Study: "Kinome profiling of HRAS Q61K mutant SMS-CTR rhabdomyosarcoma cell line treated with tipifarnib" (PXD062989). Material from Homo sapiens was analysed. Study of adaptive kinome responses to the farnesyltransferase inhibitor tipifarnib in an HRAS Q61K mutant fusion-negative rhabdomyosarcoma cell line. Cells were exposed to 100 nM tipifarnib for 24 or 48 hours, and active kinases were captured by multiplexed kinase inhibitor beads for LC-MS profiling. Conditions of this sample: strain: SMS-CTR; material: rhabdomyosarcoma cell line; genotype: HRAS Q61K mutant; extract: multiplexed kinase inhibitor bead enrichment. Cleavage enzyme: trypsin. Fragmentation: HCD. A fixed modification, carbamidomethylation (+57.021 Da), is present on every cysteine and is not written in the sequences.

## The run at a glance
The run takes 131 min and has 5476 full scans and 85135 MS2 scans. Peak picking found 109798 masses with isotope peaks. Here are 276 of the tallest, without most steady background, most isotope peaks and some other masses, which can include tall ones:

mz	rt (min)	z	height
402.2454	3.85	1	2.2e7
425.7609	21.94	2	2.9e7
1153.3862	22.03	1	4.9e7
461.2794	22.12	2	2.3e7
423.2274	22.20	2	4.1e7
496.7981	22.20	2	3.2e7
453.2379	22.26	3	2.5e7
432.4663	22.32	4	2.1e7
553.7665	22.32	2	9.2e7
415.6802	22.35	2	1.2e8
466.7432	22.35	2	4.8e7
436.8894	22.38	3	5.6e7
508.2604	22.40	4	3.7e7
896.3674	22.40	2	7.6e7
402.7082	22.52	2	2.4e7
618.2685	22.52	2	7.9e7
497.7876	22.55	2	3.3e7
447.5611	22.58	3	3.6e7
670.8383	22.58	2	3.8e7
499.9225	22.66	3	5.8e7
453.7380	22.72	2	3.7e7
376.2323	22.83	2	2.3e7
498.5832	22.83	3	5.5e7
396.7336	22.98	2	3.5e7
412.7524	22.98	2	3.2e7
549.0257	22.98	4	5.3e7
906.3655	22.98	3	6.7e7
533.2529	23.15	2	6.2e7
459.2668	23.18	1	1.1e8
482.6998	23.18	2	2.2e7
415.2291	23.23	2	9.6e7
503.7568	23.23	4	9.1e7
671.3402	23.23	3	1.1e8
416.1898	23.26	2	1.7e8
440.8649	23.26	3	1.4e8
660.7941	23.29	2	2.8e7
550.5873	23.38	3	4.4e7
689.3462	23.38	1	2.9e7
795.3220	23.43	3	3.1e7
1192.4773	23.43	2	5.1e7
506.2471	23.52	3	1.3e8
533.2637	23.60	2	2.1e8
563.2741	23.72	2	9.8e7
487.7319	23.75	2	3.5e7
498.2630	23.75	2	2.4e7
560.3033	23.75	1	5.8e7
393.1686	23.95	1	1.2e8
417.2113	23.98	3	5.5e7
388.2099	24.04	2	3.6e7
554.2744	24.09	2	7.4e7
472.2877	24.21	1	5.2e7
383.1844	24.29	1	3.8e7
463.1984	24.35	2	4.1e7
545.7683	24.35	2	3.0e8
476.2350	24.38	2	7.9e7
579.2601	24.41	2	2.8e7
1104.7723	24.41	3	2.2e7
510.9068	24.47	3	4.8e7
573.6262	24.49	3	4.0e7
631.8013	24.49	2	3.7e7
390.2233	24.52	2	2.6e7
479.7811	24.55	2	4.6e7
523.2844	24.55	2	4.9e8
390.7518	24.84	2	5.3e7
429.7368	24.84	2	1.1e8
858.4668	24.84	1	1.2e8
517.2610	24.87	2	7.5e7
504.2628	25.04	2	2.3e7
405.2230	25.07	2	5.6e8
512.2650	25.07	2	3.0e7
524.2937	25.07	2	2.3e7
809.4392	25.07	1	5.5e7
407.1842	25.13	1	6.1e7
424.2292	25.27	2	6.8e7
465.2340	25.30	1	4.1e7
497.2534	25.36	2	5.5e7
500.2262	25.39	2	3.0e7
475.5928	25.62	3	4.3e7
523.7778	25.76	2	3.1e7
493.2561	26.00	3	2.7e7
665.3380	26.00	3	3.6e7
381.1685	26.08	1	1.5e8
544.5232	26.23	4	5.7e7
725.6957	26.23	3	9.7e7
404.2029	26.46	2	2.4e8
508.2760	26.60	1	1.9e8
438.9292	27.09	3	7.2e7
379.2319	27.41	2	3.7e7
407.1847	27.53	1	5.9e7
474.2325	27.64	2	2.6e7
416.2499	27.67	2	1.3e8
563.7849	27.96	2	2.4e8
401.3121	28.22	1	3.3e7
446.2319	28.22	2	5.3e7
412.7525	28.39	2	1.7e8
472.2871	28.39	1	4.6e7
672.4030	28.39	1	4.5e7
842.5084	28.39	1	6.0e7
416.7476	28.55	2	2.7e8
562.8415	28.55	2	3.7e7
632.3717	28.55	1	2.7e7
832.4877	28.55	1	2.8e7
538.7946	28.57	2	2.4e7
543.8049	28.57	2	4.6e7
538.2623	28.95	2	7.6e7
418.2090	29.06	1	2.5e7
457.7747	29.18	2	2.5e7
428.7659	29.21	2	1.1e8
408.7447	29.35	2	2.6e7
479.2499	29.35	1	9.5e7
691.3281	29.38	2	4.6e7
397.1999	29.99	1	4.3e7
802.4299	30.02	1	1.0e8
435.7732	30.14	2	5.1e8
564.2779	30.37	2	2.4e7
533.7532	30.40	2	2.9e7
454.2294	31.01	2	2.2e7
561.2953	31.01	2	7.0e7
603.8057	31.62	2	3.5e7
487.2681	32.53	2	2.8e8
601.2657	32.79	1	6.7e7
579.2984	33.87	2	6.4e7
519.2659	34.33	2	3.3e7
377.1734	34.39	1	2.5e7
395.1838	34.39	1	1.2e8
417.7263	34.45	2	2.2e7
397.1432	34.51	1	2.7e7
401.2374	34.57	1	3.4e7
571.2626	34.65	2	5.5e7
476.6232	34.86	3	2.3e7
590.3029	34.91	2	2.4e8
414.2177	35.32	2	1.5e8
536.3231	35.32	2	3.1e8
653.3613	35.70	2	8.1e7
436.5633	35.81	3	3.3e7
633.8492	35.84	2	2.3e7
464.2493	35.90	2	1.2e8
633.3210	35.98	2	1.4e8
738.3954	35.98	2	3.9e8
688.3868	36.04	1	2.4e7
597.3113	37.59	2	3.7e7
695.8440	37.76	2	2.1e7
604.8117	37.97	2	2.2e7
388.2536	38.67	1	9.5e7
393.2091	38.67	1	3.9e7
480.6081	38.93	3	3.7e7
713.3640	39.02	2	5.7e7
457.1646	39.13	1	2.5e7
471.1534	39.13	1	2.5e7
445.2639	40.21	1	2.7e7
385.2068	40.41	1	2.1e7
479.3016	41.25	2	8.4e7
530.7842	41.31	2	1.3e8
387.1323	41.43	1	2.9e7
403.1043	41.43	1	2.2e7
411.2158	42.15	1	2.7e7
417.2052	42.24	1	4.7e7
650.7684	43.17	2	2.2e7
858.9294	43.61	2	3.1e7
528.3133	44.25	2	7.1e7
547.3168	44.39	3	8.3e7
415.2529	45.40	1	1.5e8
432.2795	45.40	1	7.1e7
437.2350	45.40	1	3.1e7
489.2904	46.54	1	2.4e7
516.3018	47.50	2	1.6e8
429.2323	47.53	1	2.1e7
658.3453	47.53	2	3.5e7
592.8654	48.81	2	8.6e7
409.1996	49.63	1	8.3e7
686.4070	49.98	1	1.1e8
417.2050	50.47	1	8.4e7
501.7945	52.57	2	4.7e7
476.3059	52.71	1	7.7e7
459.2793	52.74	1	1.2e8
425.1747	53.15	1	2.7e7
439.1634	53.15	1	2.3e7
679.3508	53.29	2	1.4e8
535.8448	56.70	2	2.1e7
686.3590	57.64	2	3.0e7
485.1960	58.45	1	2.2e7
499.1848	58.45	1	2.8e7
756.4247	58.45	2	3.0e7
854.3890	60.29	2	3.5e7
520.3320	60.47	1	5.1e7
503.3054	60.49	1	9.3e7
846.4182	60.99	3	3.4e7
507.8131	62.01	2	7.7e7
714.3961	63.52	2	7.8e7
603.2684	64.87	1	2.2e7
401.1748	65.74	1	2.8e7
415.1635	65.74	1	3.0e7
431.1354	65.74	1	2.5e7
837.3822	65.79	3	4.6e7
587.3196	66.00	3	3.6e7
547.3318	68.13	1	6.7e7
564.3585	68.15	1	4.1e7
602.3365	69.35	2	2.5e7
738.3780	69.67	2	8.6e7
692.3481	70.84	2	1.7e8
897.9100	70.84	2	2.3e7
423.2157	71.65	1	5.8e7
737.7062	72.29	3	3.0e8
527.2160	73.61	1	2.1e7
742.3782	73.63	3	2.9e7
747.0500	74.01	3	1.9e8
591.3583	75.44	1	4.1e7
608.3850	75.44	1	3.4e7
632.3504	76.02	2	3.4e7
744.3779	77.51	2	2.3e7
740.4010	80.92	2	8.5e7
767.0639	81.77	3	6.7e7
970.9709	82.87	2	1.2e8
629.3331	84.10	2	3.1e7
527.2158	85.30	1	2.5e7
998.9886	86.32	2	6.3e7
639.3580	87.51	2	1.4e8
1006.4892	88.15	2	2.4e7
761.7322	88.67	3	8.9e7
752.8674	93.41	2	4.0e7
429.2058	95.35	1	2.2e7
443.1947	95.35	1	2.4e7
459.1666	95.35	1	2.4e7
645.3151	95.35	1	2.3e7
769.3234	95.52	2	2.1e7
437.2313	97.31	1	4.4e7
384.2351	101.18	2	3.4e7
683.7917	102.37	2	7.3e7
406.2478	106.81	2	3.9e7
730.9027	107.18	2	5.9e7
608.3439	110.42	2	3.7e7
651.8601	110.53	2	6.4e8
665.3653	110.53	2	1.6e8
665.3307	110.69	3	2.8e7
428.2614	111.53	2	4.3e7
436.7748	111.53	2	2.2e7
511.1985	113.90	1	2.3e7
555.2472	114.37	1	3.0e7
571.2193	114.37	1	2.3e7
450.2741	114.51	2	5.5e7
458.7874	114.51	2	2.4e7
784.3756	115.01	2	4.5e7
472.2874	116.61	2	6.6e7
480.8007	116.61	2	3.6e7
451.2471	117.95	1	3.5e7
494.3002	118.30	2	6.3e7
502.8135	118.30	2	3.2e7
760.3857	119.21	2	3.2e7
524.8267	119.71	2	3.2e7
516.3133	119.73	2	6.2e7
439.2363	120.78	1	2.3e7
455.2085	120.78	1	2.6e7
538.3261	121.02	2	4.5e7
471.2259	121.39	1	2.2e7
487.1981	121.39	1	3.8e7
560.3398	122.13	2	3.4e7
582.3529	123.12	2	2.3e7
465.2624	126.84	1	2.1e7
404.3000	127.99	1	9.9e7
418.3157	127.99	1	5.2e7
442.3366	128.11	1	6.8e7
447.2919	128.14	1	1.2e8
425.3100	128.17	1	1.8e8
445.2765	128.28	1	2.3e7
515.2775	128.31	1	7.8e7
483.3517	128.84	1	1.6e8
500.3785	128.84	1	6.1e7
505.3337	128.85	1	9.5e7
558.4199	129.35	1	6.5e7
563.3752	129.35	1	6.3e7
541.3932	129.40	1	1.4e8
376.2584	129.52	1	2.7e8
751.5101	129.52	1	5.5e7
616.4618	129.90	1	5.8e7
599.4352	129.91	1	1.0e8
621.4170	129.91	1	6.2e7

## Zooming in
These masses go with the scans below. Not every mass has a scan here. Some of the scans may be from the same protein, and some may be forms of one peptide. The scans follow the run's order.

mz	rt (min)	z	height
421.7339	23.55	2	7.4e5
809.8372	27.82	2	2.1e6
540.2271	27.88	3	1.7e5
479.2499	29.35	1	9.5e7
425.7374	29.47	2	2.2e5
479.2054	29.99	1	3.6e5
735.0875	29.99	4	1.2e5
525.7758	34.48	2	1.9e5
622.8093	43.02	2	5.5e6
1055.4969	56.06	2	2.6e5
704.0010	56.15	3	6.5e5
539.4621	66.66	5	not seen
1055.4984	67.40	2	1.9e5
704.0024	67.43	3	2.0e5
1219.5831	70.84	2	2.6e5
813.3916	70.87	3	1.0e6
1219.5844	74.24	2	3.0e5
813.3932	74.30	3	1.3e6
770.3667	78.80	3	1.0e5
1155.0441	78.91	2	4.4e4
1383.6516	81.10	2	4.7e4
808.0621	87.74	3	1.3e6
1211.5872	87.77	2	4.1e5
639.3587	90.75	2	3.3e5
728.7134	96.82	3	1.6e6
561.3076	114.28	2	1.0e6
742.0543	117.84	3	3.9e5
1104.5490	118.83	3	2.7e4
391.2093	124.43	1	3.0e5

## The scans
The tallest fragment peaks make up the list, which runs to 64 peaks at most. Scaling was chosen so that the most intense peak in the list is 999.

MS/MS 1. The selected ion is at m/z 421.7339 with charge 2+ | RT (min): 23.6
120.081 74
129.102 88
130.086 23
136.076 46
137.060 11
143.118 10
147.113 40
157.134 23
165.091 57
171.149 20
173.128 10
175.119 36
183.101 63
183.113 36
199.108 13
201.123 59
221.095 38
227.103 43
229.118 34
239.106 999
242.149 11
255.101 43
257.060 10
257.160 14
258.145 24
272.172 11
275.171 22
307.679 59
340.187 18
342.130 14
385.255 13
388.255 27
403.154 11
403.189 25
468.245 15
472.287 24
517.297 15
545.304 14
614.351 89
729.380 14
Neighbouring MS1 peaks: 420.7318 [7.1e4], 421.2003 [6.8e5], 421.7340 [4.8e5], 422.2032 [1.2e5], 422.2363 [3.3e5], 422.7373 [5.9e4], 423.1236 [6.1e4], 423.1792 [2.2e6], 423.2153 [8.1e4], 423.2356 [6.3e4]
Suggested sequence: LDPEIQK
Confidence: low, 50%
Next best: IDPEIQK (low, 50%)
Mass alone cannot separate the I and L versions.
Source protein: Keratin, type II cytoskeletal 1 (KRT1, P04264) (or a close relative), a common contaminant
Matched peaks for the first candidate: 129.102 [y1-18]; 130.086 [y1-17]; 147.113 [y1]; 201.123 [a2]; 229.118 [b2]; 257.160 [y2-18]; 258.145 [y2-17]; 275.171 [y2]; 307.679 [y5^2+]; 388.255 [y3]; 517.297 [y4]; 614.351 [y5]; 729.380 [y6]

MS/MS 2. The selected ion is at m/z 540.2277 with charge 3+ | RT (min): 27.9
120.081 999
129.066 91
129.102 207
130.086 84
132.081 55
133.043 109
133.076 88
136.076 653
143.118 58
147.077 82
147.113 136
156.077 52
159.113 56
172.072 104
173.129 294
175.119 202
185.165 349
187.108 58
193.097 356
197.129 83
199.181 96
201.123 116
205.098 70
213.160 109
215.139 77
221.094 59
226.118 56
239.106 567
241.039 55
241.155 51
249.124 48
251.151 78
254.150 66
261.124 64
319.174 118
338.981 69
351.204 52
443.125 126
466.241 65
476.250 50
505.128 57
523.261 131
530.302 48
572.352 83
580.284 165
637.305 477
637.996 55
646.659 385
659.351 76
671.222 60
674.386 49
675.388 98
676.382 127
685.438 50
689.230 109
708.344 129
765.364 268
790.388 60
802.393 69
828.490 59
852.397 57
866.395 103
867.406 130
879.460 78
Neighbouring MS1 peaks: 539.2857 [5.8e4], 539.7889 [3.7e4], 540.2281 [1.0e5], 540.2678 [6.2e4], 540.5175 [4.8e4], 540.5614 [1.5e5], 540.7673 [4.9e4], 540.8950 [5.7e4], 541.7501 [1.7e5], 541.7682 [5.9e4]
Suggested sequence: SSCGGGGGSFGAGGGFGSR
Confidence: high, 90%
Source protein: Keratin, type II cytoskeletal 1 (KRT1, P04264) (or a close relative), a common contaminant
Matched peaks: 120.081 [imm(F)]; 133.043 [imm(C(cam))]; 147.077 [a2]; 172.072 [int GGG]; 175.119 [y1]; 319.174 [y3]; 466.241 [y4]; 523.261 [y5]; 580.284 [y6]; 637.305 [y7]; 689.230 [b9-18]; 708.344 [y8]; 765.364 [y9]

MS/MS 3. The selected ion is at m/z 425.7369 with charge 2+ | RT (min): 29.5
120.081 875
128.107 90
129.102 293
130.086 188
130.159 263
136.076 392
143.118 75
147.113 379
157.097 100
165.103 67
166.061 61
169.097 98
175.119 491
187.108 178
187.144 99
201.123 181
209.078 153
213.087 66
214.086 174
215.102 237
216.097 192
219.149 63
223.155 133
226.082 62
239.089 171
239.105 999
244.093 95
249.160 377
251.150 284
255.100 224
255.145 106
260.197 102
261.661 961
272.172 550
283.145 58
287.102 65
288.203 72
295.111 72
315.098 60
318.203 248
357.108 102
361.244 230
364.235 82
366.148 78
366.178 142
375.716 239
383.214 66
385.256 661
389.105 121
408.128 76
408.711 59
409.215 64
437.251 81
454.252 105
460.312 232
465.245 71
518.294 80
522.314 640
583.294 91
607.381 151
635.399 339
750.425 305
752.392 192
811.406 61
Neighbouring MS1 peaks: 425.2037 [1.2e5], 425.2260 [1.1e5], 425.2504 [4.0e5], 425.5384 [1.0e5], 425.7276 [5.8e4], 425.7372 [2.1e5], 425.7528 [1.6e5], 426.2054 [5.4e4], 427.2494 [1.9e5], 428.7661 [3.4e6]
Suggested sequence: NEFVTLK
Confidence: low, 40%
Next best: NEFVTIK (low, 40%)
Mass alone cannot separate the I and L versions.
Source protein: Keratin, type II cytoskeletal 1 (KRT1, P04264) (or a close relative), a common contaminant, if the peptide is right
Matched peaks for the first candidate: 120.081 [imm(F)]; 129.102 [y1-18]; 130.086 [y1-17]; 147.113 [y1]; 216.097 [a2]; 226.082 [b2-18]; 244.093 [b2]; 260.197 [y2]; 361.244 [y3]; 460.312 [y4]; 607.381 [y5]

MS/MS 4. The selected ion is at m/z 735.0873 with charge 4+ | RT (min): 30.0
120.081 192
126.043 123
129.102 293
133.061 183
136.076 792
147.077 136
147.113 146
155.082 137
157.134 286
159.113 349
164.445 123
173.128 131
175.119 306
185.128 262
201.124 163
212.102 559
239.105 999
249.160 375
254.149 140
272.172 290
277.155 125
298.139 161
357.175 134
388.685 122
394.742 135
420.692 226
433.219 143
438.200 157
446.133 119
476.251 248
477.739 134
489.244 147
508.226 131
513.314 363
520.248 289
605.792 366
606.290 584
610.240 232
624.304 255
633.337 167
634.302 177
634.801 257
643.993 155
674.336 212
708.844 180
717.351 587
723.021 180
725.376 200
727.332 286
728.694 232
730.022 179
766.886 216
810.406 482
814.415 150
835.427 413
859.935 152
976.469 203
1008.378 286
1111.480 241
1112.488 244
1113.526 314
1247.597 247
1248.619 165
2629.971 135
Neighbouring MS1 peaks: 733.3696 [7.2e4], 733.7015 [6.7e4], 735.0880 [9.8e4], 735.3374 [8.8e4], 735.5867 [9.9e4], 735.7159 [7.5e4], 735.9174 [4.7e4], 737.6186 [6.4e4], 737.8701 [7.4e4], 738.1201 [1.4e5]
Suggested sequence: ESRMSGECAPNVSVSVSTSHTTISGGGSR
Confidence: high, 90%
Source protein: Keratin, type II cytoskeletal 1 (KRT1, P04264) (or a close relative), a common contaminant
Matched peaks: 175.119 [y1]; 433.219 [y5]; 477.739 [y10-18^2+]; 520.248 [y6]; 610.240 [b11^2+]; 624.304 [y13^2+]; 633.337 [y7]; 643.993 [y20^3+]; 708.844 [y15-17^2+]; 717.351 [y15^2+]; 766.886 [y16^2+]; 810.406 [y17^2+]; 835.427 [y9]; 859.935 [y18^2+]; 1008.378 [b9]; 1247.597 [y13]

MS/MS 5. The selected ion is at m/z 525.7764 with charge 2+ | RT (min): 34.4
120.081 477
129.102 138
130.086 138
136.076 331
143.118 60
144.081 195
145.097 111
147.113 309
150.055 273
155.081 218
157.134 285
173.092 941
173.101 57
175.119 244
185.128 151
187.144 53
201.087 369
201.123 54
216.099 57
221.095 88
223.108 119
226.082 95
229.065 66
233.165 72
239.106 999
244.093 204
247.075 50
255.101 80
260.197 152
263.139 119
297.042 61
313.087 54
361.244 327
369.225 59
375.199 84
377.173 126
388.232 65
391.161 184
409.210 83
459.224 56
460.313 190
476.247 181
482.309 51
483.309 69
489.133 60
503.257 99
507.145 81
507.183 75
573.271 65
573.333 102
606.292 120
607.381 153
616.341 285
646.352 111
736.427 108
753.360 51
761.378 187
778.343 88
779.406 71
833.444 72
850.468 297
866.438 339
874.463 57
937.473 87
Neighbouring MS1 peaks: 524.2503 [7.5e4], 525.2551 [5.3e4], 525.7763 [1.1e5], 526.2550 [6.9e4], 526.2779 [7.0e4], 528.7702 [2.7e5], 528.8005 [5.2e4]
Suggested sequence: AENEFVTLK
Confidence: low, 50%
Next best: AENEFVTIK (low, 50%)
Mass alone cannot separate the I and L versions.
Source protein: Keratin, type II cytoskeletal 1 (KRT1, P04264) (or a close relative), a common contaminant
Matched peaks for the first candidate: 120.081 [imm(F)]; 129.102 [y1-18]; 130.086 [y1-17]; 147.113 [y1]; 173.092 [a2]; 201.087 [b2]; 260.197 [y2]; 361.244 [y3]; 391.161 [int NEF]; 460.313 [y4]; 607.381 [y5]; 736.427 [y6]; 833.444 [y7-17]; 850.468 [y7]

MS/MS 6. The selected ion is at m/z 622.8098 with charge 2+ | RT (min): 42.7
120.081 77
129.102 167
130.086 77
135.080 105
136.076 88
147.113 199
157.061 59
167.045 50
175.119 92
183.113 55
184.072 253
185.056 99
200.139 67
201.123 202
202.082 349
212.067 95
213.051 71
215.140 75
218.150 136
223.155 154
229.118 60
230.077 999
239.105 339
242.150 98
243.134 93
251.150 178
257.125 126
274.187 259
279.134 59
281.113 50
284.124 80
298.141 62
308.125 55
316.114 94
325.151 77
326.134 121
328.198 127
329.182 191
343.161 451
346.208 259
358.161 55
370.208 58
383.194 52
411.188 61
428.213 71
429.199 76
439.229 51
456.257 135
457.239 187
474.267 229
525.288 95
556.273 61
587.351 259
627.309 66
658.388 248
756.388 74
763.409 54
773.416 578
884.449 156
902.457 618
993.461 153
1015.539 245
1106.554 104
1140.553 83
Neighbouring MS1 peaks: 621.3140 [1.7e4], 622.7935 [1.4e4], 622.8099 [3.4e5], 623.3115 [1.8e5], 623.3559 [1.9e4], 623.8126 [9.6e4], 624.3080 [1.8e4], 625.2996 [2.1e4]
Suggested sequence: NDLEDALQQAK
Confidence: very high, 99%
Source protein: Keratin, type II cytoskeletal 1 (KRT1, P04264) (or a close relative), a common contaminant
Matched peaks: 129.102 [y1-18]; 130.086 [y1-17]; 147.113 [y1]; 200.139 [y2-18]; 201.123 [y2-17]; 202.082 [a2]; 212.067 [b2-18]; 213.051 [b2-17]; 215.140 [int LE-28]; 218.150 [y2]; 229.118 [int DL]; 230.077 [b2]; 242.150 [int LQ]; 243.134 [int LE]; 257.125 [int QQ]; 316.114 [int EDA]; 325.151 [b3-18]; 326.134 [b3-17]; 328.198 [y3-18]; 329.182 [y3-17]; 343.161 [b3]; 346.208 [y3]; 358.161 [int DLE]; 370.208 [int LQQ]; 428.213 [int DALQ]; 429.199 [int LEDA]; 456.257 [y4-18]; 457.239 [y4-17]; 474.267 [y4]; 587.351 [y5]; 658.388 [y6]; 756.388 [y7-17]; 773.416 [y7]; 884.449 [y8-18]; 902.457 [y8]; 1015.539 [y9]

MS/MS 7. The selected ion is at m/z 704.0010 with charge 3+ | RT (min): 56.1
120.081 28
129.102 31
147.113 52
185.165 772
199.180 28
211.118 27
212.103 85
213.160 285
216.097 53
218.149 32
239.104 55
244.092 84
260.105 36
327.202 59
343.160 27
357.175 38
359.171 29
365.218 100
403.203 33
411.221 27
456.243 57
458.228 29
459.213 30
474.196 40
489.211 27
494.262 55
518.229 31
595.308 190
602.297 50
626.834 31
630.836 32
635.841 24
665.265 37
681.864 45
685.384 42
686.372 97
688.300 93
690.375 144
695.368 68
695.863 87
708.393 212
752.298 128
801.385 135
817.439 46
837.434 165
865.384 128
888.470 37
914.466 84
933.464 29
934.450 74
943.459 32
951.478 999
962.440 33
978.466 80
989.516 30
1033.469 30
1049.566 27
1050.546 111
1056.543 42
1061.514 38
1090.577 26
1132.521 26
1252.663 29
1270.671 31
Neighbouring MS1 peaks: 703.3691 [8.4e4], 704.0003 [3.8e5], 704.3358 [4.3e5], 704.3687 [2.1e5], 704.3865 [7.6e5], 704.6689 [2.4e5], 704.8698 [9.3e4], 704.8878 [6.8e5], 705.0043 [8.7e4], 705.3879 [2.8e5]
Suggested sequence: MQTQISETNVILSM[Oxidation]DNNR
Confidence: high, 90%
Source protein: Keratin, type II cytoskeletal 1 (KRT1, P04264) (or a close relative), a common contaminant
Matched peaks: 260.105 [b2]; 403.203 [y3]; 489.211 [b4]; 518.229 [y4]; 602.297 [b5]; 665.265 [y5]; 688.300 [y6-64]; 752.298 [y6]; 801.385 [y7-64]; 865.384 [y7]; 914.466 [y8-64]; 978.466 [y8]; 1033.469 [b9]; 1132.521 [b10]

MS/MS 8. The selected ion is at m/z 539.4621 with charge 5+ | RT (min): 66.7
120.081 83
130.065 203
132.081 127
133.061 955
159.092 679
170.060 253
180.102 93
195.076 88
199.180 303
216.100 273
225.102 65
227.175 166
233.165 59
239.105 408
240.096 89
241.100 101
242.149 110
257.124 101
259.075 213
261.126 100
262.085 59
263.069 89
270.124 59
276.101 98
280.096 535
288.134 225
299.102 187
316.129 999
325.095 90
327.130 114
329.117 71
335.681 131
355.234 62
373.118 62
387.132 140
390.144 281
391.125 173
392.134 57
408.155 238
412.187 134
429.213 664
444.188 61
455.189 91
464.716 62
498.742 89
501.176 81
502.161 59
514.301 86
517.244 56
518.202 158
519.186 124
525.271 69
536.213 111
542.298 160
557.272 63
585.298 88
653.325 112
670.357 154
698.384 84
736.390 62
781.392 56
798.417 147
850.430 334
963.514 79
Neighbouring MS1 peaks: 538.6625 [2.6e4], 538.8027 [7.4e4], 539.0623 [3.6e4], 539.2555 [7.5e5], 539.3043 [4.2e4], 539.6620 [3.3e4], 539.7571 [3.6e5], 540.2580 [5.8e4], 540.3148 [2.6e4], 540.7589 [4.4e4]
Suggested sequence: WELLQQVDTSTRTHNLEPYFES
Confidence: low, 60%
Source protein: Keratin, type II cytoskeletal 1 (KRT1, P04264) (or a close relative), a common contaminant, if the peptide is right
Matched peaks: 120.081 [imm(F)]; 159.092 [imm(W)]; 288.134 [a2]; 316.129 [b2]; 355.234 [int LLQ]; 429.213 [b3]; 514.301 [a4]; 542.298 [b4]; 653.325 [b5-17]; 670.357 [b5]; 781.392 [b6-17]; 798.417 [b6]

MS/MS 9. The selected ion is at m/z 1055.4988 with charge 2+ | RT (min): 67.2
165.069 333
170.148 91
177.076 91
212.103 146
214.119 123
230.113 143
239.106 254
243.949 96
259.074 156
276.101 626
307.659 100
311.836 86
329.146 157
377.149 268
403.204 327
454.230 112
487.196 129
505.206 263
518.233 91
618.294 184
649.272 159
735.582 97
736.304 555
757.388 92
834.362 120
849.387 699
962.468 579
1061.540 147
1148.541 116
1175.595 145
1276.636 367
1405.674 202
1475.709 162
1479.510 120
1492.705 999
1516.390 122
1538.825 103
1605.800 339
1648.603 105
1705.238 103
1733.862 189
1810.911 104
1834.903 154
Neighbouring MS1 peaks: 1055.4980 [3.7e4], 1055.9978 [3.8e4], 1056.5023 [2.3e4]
Suggested sequence: M[Oxidation]QTQISETNVILSMDNNR
Confidence: very high, 99%
Source protein: Keratin, type II cytoskeletal 1 (KRT1, P04264) (or a close relative), a common contaminant
Matched peaks: 212.103 [b2-64]; 214.119 [int NV]; 230.113 [int QT]; 259.074 [b2-17]; 276.101 [b2]; 377.149 [b3]; 403.204 [y3]; 487.196 [b4-18]; 505.206 [b4]; 518.233 [y4]; 618.294 [b5]; 649.272 [y5]; 736.304 [y6]; 834.362 [b7]; 849.387 [y7]; 962.468 [y8]; 1061.540 [y9]; 1148.541 [b10]; 1175.595 [y10]; 1276.636 [y11]; 1405.674 [y12]; 1492.705 [y13]; 1605.800 [y14]; 1733.862 [y15]; 1834.903 [y16]

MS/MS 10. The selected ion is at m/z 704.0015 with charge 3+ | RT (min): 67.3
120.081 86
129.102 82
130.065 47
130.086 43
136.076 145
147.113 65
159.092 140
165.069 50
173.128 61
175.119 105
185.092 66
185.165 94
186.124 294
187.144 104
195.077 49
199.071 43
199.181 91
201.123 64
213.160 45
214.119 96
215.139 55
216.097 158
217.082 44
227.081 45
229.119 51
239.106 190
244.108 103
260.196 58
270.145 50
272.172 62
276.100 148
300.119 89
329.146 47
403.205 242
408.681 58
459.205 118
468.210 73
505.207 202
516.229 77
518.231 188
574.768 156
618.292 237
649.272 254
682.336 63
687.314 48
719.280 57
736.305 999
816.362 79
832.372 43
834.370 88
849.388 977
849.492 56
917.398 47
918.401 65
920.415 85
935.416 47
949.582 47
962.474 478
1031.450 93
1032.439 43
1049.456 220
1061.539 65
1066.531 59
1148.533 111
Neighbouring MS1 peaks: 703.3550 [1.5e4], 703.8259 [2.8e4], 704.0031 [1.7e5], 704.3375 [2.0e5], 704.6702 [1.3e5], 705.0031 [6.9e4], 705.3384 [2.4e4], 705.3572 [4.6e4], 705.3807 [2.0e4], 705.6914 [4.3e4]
Same neutral mass as scan 9, in a different charge state and at about the same time. Recurring here: that scan's b10, y3, y4, y5, y6, y7, y8 and y9.
Suggested sequence: M[Oxidation]QTQISETNVILSMDNNR
Confidence: very high, 99%
Source protein: Keratin, type II cytoskeletal 1 (KRT1, P04264) (or a close relative), a common contaminant
Matched peaks: 173.128 [int IS-28]; 175.119 [y1]; 185.165 [int VI-28]; 186.124 [int NV-28]; 199.071 [int SE-18]; 201.123 [int IS]; 213.160 [int VI]; 214.119 [int NV]; 216.097 [int TN]; 217.082 [int SE]; 276.100 [b2]; 403.205 [y3]; 505.207 [b4]; 518.231 [y4]; 618.292 [b5]; 649.272 [y5]; 687.314 [b6-18]; 719.280 [y6-17]; 736.305 [y6]; 816.362 [b7-18]; 834.370 [b7]; 849.388 [y7]; 917.398 [b8-18]; 935.416 [b8]; 962.474 [y8]; 1031.450 [b9-18]; 1032.439 [b9-17]; 1049.456 [b9]; 1061.539 [y9]; 1148.533 [b10]

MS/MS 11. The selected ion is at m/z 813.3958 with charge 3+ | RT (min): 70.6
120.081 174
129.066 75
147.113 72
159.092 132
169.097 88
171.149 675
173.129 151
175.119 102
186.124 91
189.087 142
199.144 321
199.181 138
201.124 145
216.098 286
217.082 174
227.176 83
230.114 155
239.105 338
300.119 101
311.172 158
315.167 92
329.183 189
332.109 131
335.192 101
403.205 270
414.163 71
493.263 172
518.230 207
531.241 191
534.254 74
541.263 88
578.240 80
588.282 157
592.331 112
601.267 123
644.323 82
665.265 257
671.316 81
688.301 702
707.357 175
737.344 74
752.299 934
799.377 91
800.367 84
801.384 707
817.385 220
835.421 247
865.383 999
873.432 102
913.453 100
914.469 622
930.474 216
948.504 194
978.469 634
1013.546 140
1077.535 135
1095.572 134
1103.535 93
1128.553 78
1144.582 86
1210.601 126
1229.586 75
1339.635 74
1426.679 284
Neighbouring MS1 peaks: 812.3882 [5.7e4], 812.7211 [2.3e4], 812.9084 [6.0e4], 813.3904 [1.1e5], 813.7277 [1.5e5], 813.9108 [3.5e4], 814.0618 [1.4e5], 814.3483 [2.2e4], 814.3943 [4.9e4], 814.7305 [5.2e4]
Against scan 10, this peptide measures about 328.18 Da heavier. Recurring here: that scan's y1, y3 and y4.
Suggested sequence: LSQMQTQISETNVILSM[Oxidation]DNNR
Confidence: very high, 99%
Source protein: Keratin, type II cytoskeletal 1 (KRT1, P04264) (or a close relative), a common contaminant
Matched peaks: 173.129 [a2]; 175.119 [y1]; 201.124 [b2]; 311.172 [b3-18]; 315.167 [int TNV]; 329.183 [b3]; 403.205 [y3]; 518.230 [y4]; 588.282 [b5]; 601.267 [y5-64]; 665.265 [y5]; 671.316 [b6-18]; 688.301 [y6-64]; 752.299 [y6]; 799.377 [b7-18]; 800.367 [b7-17]; 801.384 [y7-64]; 817.385 [b7]; 865.383 [y7]; 913.453 [b8-17]; 914.469 [y8-64]; 930.474 [b8]; 978.469 [y8]; 1077.535 [y9]; 1229.586 [b11-18]

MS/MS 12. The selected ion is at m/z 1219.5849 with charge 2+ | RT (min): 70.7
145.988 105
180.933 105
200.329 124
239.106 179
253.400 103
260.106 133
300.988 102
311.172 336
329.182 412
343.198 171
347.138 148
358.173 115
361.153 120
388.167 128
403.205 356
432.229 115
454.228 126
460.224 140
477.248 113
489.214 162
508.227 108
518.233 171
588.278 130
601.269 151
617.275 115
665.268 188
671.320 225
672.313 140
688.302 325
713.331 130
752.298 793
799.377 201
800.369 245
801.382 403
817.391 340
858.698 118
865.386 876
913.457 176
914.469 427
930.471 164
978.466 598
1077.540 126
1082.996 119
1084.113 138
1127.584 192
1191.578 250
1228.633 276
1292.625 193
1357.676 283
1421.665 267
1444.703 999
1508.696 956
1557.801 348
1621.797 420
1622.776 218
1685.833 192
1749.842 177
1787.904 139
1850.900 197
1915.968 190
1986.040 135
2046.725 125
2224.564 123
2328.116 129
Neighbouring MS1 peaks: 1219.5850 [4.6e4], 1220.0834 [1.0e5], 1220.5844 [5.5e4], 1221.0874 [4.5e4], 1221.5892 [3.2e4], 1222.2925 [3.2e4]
Same neutral mass as scan 11, in a different charge state and at about the same time. Shared peaks include scan 11's b8, y3, y4, y5, y6, y7, y8 and y9.
Suggested sequence: LSQMQTQISETNVILSM[Oxidation]DNNR
Confidence: very high, 99%
Source protein: Keratin, type II cytoskeletal 1 (KRT1, P04264) (or a close relative), a common contaminant
Matched peaks: 260.106 [int QM]; 311.172 [b3-18]; 329.182 [b3]; 343.198 [int TQI]; 347.138 [int SQM]; 358.173 [int QTQ]; 361.153 [int MQT]; 388.167 [int QMQ]; 403.205 [y3]; 432.229 [a4]; 460.224 [b4]; 489.214 [int QMQT]; 518.233 [y4]; 588.278 [b5]; 601.269 [y5-64]; 665.268 [y5]; 671.320 [b6-18]; 672.313 [b6-17]; 688.302 [y6-64]; 752.298 [y6]; 799.377 [b7-18]; 800.369 [b7-17]; 801.382 [y7-64]; 817.391 [b7]; 865.386 [y7]; 913.457 [b8-17]; 914.469 [y8-64]; 930.471 [b8]; 978.466 [y8]; 1077.540 [y9]; 1127.584 [y10-64]; 1191.578 [y10]; 1228.633 [y11-64]; 1292.625 [y11]; 1357.676 [y12-64]; 1421.665 [y12]; 1444.703 [y13-64]; 1508.696 [y13]; 1621.797 [y14]; 1749.842 [y15]; 1850.900 [y16]

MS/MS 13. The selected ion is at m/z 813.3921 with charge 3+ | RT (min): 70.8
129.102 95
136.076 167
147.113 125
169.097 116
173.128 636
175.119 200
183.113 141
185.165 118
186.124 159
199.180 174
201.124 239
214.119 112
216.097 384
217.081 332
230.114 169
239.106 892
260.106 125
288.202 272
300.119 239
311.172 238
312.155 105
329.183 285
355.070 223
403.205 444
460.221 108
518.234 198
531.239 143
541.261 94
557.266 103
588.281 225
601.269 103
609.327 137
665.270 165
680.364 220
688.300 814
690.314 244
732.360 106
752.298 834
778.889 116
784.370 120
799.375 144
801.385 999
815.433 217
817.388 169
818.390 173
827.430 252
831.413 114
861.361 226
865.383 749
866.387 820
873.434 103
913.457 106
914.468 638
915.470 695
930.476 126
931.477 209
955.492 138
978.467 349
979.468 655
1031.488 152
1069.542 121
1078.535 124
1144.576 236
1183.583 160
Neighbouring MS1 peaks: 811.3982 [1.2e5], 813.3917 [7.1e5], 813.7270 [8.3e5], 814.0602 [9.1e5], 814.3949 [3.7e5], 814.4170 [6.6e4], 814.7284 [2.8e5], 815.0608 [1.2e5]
The same neutral mass as scan 12, in a different charge state and at about the same time. The peaks in common include scan 12's b7, b8, y3, y4, y5, y6, y7 and y8.
Suggested sequence: LSQMQTQISETNVILSM[Oxidation]DNNR
Confidence: very high, 99%
Source protein: Keratin, type II cytoskeletal 1 (KRT1, P04264) (or a close relative), a common contaminant
Matched peaks: 173.128 [a2]; 175.119 [y1]; 183.113 [b2-18]; 201.124 [b2]; 311.172 [b3-18]; 312.155 [b3-17]; 329.183 [b3]; 403.205 [y3]; 460.221 [b4]; 518.234 [y4]; 588.281 [b5]; 601.269 [y5-64]; 665.270 [y5]; 688.300 [y6-64]; 752.298 [y6]; 799.375 [b7-18]; 801.385 [y7-64]; 817.388 [b7]; 818.390 [b7 M+1]; 865.383 [y7]; 866.387 [y7 M+1]; 914.468 [y8-64]; 915.470 [y8-64 M+1]; 930.476 [b8]; 978.467 [y8]

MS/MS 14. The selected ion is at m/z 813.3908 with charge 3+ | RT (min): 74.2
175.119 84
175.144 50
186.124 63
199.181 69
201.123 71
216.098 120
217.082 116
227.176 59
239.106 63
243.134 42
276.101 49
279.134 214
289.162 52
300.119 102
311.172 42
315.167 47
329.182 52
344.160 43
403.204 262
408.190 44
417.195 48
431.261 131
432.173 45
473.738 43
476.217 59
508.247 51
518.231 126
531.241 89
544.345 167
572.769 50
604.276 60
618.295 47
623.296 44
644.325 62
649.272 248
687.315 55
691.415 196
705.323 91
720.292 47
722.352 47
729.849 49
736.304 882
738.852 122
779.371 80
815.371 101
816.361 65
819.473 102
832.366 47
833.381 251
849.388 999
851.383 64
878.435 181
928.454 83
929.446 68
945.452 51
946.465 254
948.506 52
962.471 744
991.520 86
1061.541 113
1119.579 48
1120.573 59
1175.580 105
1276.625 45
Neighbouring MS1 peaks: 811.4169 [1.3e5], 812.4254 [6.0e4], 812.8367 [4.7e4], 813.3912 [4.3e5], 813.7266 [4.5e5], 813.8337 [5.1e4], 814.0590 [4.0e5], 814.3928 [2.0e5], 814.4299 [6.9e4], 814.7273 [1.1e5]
Same precursor as scan 13, but 3 min later. A modification may sit on another residue here, which would move the fragments between the two sites. Shared peaks include that scan's b2, b3, y1, y3 and y4.
Suggested sequence: LSQM[Oxidation]QTQISETNVILSMDNNR
Confidence: very high, 99%
Source protein: Keratin, type II cytoskeletal 1 (KRT1, P04264) (or a close relative), a common contaminant
Matched peaks: 175.119 [y1]; 199.181 [int IL-28]; 201.123 [b2]; 216.098 [int SQ]; 217.082 [int SE]; 227.176 [int IL]; 276.101 [int QM[Oxidation]]; 289.162 [y2]; 311.172 [b3-18]; 315.167 [int TNV]; 329.182 [b3]; 403.204 [y3]; 432.173 [int SETN]; 476.217 [b4]; 518.231 [y4]; 604.276 [b5]; 649.272 [y5]; 687.315 [b6-18]; 705.323 [b6]; 736.304 [y6]; 815.371 [b7-18]; 816.361 [b7-17]; 832.366 [y7-17]; 833.381 [b7]; 849.388 [y7]; 928.454 [b8-18]; 929.446 [b8-17]; 945.452 [y8-17]; 946.465 [b8]; 962.471 [y8]; 1061.541 [y9]; 1175.580 [y10]; 1276.625 [y11]

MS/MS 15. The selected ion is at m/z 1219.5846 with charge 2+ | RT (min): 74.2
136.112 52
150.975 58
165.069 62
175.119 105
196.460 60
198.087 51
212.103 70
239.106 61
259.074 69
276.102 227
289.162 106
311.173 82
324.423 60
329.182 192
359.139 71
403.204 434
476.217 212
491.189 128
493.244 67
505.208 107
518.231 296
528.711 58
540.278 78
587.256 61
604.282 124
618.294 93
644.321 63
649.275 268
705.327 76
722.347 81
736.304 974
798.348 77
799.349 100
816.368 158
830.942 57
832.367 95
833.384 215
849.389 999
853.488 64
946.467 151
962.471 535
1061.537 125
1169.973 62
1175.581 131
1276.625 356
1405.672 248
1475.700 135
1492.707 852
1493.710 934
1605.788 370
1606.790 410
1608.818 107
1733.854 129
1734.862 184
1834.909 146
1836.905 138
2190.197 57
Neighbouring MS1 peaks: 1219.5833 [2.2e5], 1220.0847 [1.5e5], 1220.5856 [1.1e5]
Same neutral mass as scan 13, in a different charge state, but 3 min later. A modification may sit on another residue here, which would move the fragments between the two sites. Recurring here: that scan's b3, y1, y3 and y4.
Suggested sequence: LSQM[Oxidation]QTQISETNVILSMDNNR
Confidence: very high, 99%
Source protein: Keratin, type II cytoskeletal 1 (KRT1, P04264) (or a close relative), a common contaminant
Matched peaks: 175.119 [y1]; 276.102 [int QM[Oxidation]]; 289.162 [y2]; 311.173 [b3-18]; 329.182 [b3]; 403.204 [y3]; 476.217 [b4]; 491.189 [int SQM[Oxidation]Q]; 505.208 [int QM[Oxidation]QT]; 518.231 [y4]; 540.278 [b5-64]; 587.256 [b5-17]; 604.282 [b5]; 649.275 [y5]; 705.327 [b6]; 736.304 [y6]; 832.367 [y7-17]; 833.384 [b7]; 849.389 [y7]; 946.467 [b8]; 962.471 [y8]; 1061.537 [y9]; 1175.581 [y10]; 1276.625 [y11]; 1405.672 [y12]; 1492.707 [y13]; 1493.710 [y13 M+1]; 1605.788 [y14]; 1606.790 [y14 M+1]; 1733.854 [y15]; 1734.862 [y15 M+1]; 1834.909 [y16]

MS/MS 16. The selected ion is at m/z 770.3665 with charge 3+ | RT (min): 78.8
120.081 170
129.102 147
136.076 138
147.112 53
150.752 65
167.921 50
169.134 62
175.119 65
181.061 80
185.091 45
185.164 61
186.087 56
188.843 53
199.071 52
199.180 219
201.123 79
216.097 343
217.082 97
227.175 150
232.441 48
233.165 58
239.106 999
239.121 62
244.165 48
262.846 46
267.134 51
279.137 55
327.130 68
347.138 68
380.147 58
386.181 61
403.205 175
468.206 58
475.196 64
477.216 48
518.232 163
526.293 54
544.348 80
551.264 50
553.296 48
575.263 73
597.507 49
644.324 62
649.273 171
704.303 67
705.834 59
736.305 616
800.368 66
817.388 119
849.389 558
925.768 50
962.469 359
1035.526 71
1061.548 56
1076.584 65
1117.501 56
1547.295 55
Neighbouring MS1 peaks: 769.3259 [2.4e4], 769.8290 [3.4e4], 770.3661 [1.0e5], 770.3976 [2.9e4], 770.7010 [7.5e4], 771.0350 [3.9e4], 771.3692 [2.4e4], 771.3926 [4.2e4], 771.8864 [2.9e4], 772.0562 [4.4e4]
Relative to scan 14, the neutral mass is about 129.07 Da lighter. The peaks in common include that scan's y1, y3, y4, y5, y6, y7, y8 and y9. Moved by the same mass: scan 14's b4 to 347.138 (b3 here), b5 to 475.196 (b4 here), b7 to 704.303 (b6 here), b8 to 817.388 (b7 here).
Suggested sequence: SQMQTQISETNVILSMDNNR
Confidence: very high, 99%
Source protein: Keratin, type II cytoskeletal 1 (KRT1, P04264) (or a close relative), a common contaminant
Matched peaks: 175.119 [y1]; 199.071 [b2-17]; 199.180 [int IL-28]; 201.123 [int IS]; 216.097 [b2]; 217.082 [int SE]; 227.175 [int IL]; 347.138 [b3]; 386.181 [y3-17]; 403.205 [y3]; 475.196 [b4]; 518.232 [y4]; 649.273 [y5]; 704.303 [b6]; 736.305 [y6]; 800.368 [b7-17]; 817.388 [b7]; 849.389 [y7]; 962.469 [y8]; 1061.548 [y9]

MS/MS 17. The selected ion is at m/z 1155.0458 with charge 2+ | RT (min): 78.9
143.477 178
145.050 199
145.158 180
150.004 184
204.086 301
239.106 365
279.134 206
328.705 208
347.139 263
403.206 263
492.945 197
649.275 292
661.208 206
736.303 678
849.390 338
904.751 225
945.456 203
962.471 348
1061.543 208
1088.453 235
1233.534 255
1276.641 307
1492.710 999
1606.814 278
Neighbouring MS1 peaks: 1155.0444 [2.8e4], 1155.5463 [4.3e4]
Same neutral mass as scan 16, at another charge and at about the same time. Shared peaks include scan 16's b3, y3, y5, y6, y7, y8 and y9.
Suggested sequence: SQMQTQISETNVILSMDNNR
Confidence: high, 90%
Source protein: Keratin, type II cytoskeletal 1 (KRT1, P04264) (or a close relative), a common contaminant
Matched peaks: 347.139 [b3]; 403.206 [y3]; 649.275 [y5]; 736.303 [y6]; 849.390 [y7]; 945.456 [y8-17]; 962.471 [y8]; 1061.543 [y9]; 1276.641 [y11]; 1492.710 [y13]

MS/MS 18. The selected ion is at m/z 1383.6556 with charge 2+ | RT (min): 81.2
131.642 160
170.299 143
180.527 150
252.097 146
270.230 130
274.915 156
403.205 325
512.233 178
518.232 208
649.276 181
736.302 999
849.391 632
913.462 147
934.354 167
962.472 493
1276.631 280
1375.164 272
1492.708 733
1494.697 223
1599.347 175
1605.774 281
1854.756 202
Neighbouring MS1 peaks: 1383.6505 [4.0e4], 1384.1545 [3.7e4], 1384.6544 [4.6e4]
Against scan 15, the neutral mass is about 328.14 Da heavier. The peaks in common include that scan's y3, y4, y5, y6, y7, y8, y11 and y13.
Suggested sequence: QAELSQM[Oxidation]QTQISETNVILSMDNNR
Confidence: high, 90%
Source protein: Keratin, type II cytoskeletal 1 (KRT1, P04264) (or a close relative), a common contaminant
Matched peaks: 403.205 [y3]; 512.233 [b5-17]; 518.232 [y4]; 649.276 [y5]; 736.302 [y6]; 849.391 [y7]; 962.472 [y8]; 1276.631 [y11]; 1492.708 [y13]

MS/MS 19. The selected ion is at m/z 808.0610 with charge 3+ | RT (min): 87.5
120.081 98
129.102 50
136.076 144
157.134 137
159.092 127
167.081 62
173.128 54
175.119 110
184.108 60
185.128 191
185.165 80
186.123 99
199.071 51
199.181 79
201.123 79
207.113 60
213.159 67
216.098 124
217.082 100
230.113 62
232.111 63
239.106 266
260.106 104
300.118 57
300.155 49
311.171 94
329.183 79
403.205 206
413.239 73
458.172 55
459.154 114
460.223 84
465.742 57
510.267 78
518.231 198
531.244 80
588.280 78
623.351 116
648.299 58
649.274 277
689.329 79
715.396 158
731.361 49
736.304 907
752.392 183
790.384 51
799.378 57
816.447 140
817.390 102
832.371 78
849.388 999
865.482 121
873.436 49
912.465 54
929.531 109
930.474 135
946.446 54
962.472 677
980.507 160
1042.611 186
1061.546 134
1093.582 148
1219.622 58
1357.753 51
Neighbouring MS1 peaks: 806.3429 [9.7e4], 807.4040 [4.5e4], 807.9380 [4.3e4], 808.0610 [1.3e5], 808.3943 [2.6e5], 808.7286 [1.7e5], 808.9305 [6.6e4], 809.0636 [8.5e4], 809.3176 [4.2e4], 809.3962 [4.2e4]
Relative to scan 14, the neutral mass is about 15.99 Da lighter. The peaks in common include that scan's y1, y3, y4, y5, y6, y7, y8 and y9. Shifted by that mass: scan 14's b4 to 460.223, b5 to 588.280, b6 to 689.329, b7 to 817.390, b8 to 930.474.
Suggested sequence: LSQMQTQISETNVILSMDNNR
Confidence: very high, 99%
Source protein: Keratin, type II cytoskeletal 1 (KRT1, P04264) (or a close relative), a common contaminant
Matched peaks: 173.128 [a2]; 175.119 [y1]; 185.165 [int VI-28]; 199.071 [int SE-18]; 201.123 [b2]; 213.159 [int VI]; 216.098 [int SQ]; 217.082 [int SE]; 230.113 [int QT]; 232.111 [int QM-28]; 260.106 [int QM]; 311.171 [b3-18]; 329.183 [b3]; 403.205 [y3]; 460.223 [b4]; 518.231 [y4]; 588.280 [b5]; 649.274 [y5]; 689.329 [b6]; 736.304 [y6]; 799.378 [b7-18]; 817.390 [b7]; 849.388 [y7]; 912.465 [b8-18]; 930.474 [b8]; 962.472 [y8]; 1061.546 [y9]

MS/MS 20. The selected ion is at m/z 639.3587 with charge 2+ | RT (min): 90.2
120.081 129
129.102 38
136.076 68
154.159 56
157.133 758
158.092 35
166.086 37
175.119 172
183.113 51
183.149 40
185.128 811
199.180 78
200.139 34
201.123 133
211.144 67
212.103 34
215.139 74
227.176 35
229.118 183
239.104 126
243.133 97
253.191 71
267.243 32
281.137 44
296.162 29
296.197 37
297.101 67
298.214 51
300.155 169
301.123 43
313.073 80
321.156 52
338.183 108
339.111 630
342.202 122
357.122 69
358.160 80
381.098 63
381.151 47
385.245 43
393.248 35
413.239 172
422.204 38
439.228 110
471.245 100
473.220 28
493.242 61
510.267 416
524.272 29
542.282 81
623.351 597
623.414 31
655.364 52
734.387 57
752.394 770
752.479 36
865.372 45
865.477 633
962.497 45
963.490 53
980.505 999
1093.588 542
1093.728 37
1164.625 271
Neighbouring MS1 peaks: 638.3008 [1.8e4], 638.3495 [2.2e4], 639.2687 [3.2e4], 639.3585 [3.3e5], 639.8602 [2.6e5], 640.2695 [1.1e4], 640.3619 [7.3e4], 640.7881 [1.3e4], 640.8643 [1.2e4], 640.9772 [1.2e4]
Suggested sequence: LALDIEIATYR
Confidence: low, 50%
Next best: LALDLEIATYR (low, 50%)
Mass alone cannot separate the I and L versions.
Source protein: Keratin, type II cytoskeletal 1 (KRT1, P04264) (or a close relative), a common contaminant
Matched peaks for the first candidate: 136.076 [imm(Y)]; 157.133 [a2]; 158.092 [y1-17]; 175.119 [y1]; 185.128 [b2]; 201.123 [int LD-28]; 215.139 [int IE-28]; 229.118 [int LD]; 243.133 [int IE]; 298.214 [b3]; 300.155 [int ALD]; 321.156 [y2-17]; 338.183 [y2]; 342.202 [int LDI]; 358.160 [int DIE]; 385.245 [a4]; 413.239 [b4]; 422.204 [y3-17]; 439.228 [y3]; 471.245 [int LDIE]; 493.242 [y4-17]; 510.267 [y4]; 623.351 [y5]; 655.364 [b6]; 734.387 [y6-18]; 752.394 [y6]; 865.477 [y7]; 962.497 [y8-18]; 980.505 [y8]; 1093.588 [y9]; 1164.625 [y10]

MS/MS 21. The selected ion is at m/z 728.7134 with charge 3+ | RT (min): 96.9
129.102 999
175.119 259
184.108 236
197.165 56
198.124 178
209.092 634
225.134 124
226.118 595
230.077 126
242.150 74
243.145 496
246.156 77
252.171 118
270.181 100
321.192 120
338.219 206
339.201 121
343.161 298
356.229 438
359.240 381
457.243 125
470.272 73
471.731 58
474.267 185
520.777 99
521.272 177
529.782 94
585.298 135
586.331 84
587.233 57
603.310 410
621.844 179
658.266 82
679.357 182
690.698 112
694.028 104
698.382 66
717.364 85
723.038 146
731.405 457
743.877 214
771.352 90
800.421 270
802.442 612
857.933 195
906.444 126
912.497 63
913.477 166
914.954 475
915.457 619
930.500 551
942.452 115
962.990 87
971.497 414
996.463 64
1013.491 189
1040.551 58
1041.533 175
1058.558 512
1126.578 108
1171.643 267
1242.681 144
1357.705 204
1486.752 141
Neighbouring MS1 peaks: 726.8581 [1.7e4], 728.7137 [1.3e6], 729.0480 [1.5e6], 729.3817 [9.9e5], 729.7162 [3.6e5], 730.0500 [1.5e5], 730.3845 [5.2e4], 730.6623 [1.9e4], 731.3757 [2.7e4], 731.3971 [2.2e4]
Suggested sequence: NKLNDLEDALQQAKEDLAR
Confidence: very high, 99%
Source protein: Keratin, type II cytoskeletal 1 (KRT1, P04264) (or a close relative), a common contaminant
Matched peaks: 175.119 [y1]; 225.134 [b2-18]; 226.118 [b2-17]; 230.077 [int ND]; 242.150 [int LQ]; 243.145 [b2]; 246.156 [y2]; 338.219 [b3-18]; 339.201 [b3-17]; 343.161 [int LND]; 356.229 [b3]; 359.240 [y3]; 457.243 [y4-17]; 470.272 [b4]; 471.731 [b8^2+]; 474.267 [y4]; 520.777 [y9-18^2+]; 521.272 [y9-17^2+]; 529.782 [y9^2+]; 585.298 [b5]; 586.331 [y10^2+]; 603.310 [y5]; 621.844 [y11^2+]; 679.357 [y12^2+]; 690.698 [y18^3+]; 698.382 [b6]; 723.038 [p-17^3+]; 731.405 [y6]; 743.877 [y13^2+]; 800.421 [y14^2+]; 802.442 [y7]; 857.933 [y15^2+]; 906.444 [y16-17^2+]; 912.497 [y8-18]; 913.477 [y8-17]; 914.954 [y16^2+]; 915.457 [y16^2+ M+1]; 930.500 [y8]; 942.452 [b8]; 962.990 [y17-17^2+]; 971.497 [y17^2+]; 996.463 [b9-17]; 1013.491 [b9]; 1040.551 [y9-18]; 1041.533 [y9-17]; 1058.558 [y9]; 1126.578 [b10]; 1171.643 [y10]; 1242.681 [y11]; 1357.705 [y12]; 1486.752 [y13]

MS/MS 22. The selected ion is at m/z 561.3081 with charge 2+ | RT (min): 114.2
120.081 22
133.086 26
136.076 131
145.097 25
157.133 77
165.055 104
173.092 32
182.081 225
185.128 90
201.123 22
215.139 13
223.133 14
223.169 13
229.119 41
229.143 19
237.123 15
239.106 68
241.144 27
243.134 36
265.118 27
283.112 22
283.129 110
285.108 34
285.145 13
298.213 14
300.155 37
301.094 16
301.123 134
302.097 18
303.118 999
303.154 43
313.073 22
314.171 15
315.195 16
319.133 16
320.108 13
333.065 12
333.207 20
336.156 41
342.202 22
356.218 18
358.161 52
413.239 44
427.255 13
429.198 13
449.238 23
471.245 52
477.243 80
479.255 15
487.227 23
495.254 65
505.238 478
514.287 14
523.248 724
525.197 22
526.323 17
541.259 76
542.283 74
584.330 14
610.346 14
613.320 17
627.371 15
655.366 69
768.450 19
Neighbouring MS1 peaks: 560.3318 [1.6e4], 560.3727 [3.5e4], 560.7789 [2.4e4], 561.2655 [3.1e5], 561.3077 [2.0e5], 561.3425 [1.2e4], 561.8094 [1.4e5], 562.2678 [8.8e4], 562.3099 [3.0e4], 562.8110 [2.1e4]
Suggested sequence: LALDIEIATY
Confidence: low, 50%
Next best: LALDLEIATY (low, 50%)
Mass alone cannot separate the I and L versions.
Source protein: Keratin, type II cytoskeletal 1 (KRT1, P04264) (or a close relative), a common contaminant
Matched peaks for the first candidate: 136.076 [imm(Y)]; 157.133 [a2]; 182.081 [y1]; 185.128 [b2]; 265.118 [y2-18]; 283.129 [y2]; 298.213 [b3]; 336.156 [y3-18]; 413.239 [b4]; 449.238 [y4-18]; 526.323 [b5]; 627.371 [a6]; 655.366 [b6]; 768.450 [b7]

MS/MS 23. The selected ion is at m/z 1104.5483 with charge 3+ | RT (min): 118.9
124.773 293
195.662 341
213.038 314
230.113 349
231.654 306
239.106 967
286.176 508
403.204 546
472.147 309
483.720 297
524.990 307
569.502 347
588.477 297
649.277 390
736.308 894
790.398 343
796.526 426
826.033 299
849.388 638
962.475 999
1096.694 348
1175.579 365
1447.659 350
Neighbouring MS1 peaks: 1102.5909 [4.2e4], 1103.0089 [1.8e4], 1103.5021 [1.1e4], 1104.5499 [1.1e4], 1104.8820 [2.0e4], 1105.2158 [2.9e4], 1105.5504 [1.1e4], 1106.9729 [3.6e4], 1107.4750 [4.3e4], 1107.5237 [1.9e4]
Compared with scan 19, this peptide measures about 889.46 Da heavier. The peaks in common include that scan's y3, y5, y6, y7 and y8.
Suggested sequence: LTALYQAELSQMQTQISETNVILSMDNNR
Confidence: high, 90%
Source protein: Keratin, type II cytoskeletal 1 (KRT1, P04264) (or a close relative), a common contaminant
Matched peaks: 230.113 [int QT]; 286.176 [b3]; 403.204 [y3]; 649.277 [y5]; 736.308 [y6]; 849.388 [y7]; 962.475 [y8]; 1175.579 [y10]

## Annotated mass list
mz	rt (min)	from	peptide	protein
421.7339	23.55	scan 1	LDPEIQK (I or L uncertain)	KRT1 (or a close relative), a contaminant
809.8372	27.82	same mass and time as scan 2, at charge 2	SSCGGGGGSFGAGGGFGSR	KRT1 (or a close relative), a contaminant
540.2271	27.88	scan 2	SSCGGGGGSFGAGGGFGSR	KRT1 (or a close relative), a contaminant
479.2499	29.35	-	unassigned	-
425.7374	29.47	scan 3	NEFVTLK (only a guess)	KRT1 (or a close relative), a contaminant, if the peptide is right
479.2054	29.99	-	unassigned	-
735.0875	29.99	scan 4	ESRMSGECAPNVSVSVSTSHTTISGGGSR	KRT1 (or a close relative), a contaminant
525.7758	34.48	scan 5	AENEFVTLK (I or L uncertain)	KRT1 (or a close relative), a contaminant
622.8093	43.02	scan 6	NDLEDALQQAK	KRT1 (or a close relative), a contaminant
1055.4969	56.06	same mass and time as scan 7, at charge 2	MQTQISETNVILSM[Oxidation]DNNR	KRT1 (or a close relative), a contaminant
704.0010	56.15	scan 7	MQTQISETNVILSM[Oxidation]DNNR	KRT1 (or a close relative), a contaminant
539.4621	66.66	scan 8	WELLQQVDTSTRTHNLEPYFES (uncertain)	KRT1 (or a close relative), a contaminant, if the peptide is right
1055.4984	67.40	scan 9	M[Oxidation]QTQISETNVILSMDNNR	KRT1 (or a close relative), a contaminant
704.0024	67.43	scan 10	M[Oxidation]QTQISETNVILSMDNNR	KRT1 (or a close relative), a contaminant
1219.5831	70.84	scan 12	LSQMQTQISETNVILSM[Oxidation]DNNR	KRT1 (or a close relative), a contaminant
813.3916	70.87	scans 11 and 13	LSQMQTQISETNVILSM[Oxidation]DNNR	KRT1 (or a close relative), a contaminant
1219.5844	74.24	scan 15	LSQM[Oxidation]QTQISETNVILSMDNNR	KRT1 (or a close relative), a contaminant
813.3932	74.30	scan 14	LSQM[Oxidation]QTQISETNVILSMDNNR	KRT1 (or a close relative), a contaminant
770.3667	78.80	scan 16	SQMQTQISETNVILSMDNNR	KRT1 (or a close relative), a contaminant
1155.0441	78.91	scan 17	SQMQTQISETNVILSMDNNR	KRT1 (or a close relative), a contaminant
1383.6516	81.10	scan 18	QAELSQM[Oxidation]QTQISETNVILSMDNNR	KRT1 (or a close relative), a contaminant
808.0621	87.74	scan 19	LSQMQTQISETNVILSMDNNR	KRT1 (or a close relative), a contaminant
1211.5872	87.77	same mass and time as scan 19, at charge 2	LSQMQTQISETNVILSMDNNR	KRT1 (or a close relative), a contaminant
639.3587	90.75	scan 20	LALDIEIATYR (I or L uncertain)	KRT1 (or a close relative), a contaminant
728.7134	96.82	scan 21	NKLNDLEDALQQAKEDLAR	KRT1 (or a close relative), a contaminant
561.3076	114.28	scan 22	LALDIEIATY (I or L uncertain)	KRT1 (or a close relative), a contaminant
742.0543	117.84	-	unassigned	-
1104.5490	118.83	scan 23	LTALYQAELSQMQTQISETNVILSMDNNR	KRT1 (or a close relative), a contaminant
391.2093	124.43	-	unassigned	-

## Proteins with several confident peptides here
- Scans 1, 2, 4, 5, 6, 7, 9, 10, 11, 12, 13, 14, 15, 16, 17, 18, 19, 20, 21, 22 and 23: 13 peptides of Keratin, type II cytoskeletal 1 (KRT1, P04264), a common contaminant. These scans cover residues 47-65, 169-175, 280-288, 315-343, 442-460, 473-483 and 490-518 of its 644 residues. 4 of the peptides could also come from a close relative. Scans 3 and 8 may belong here too.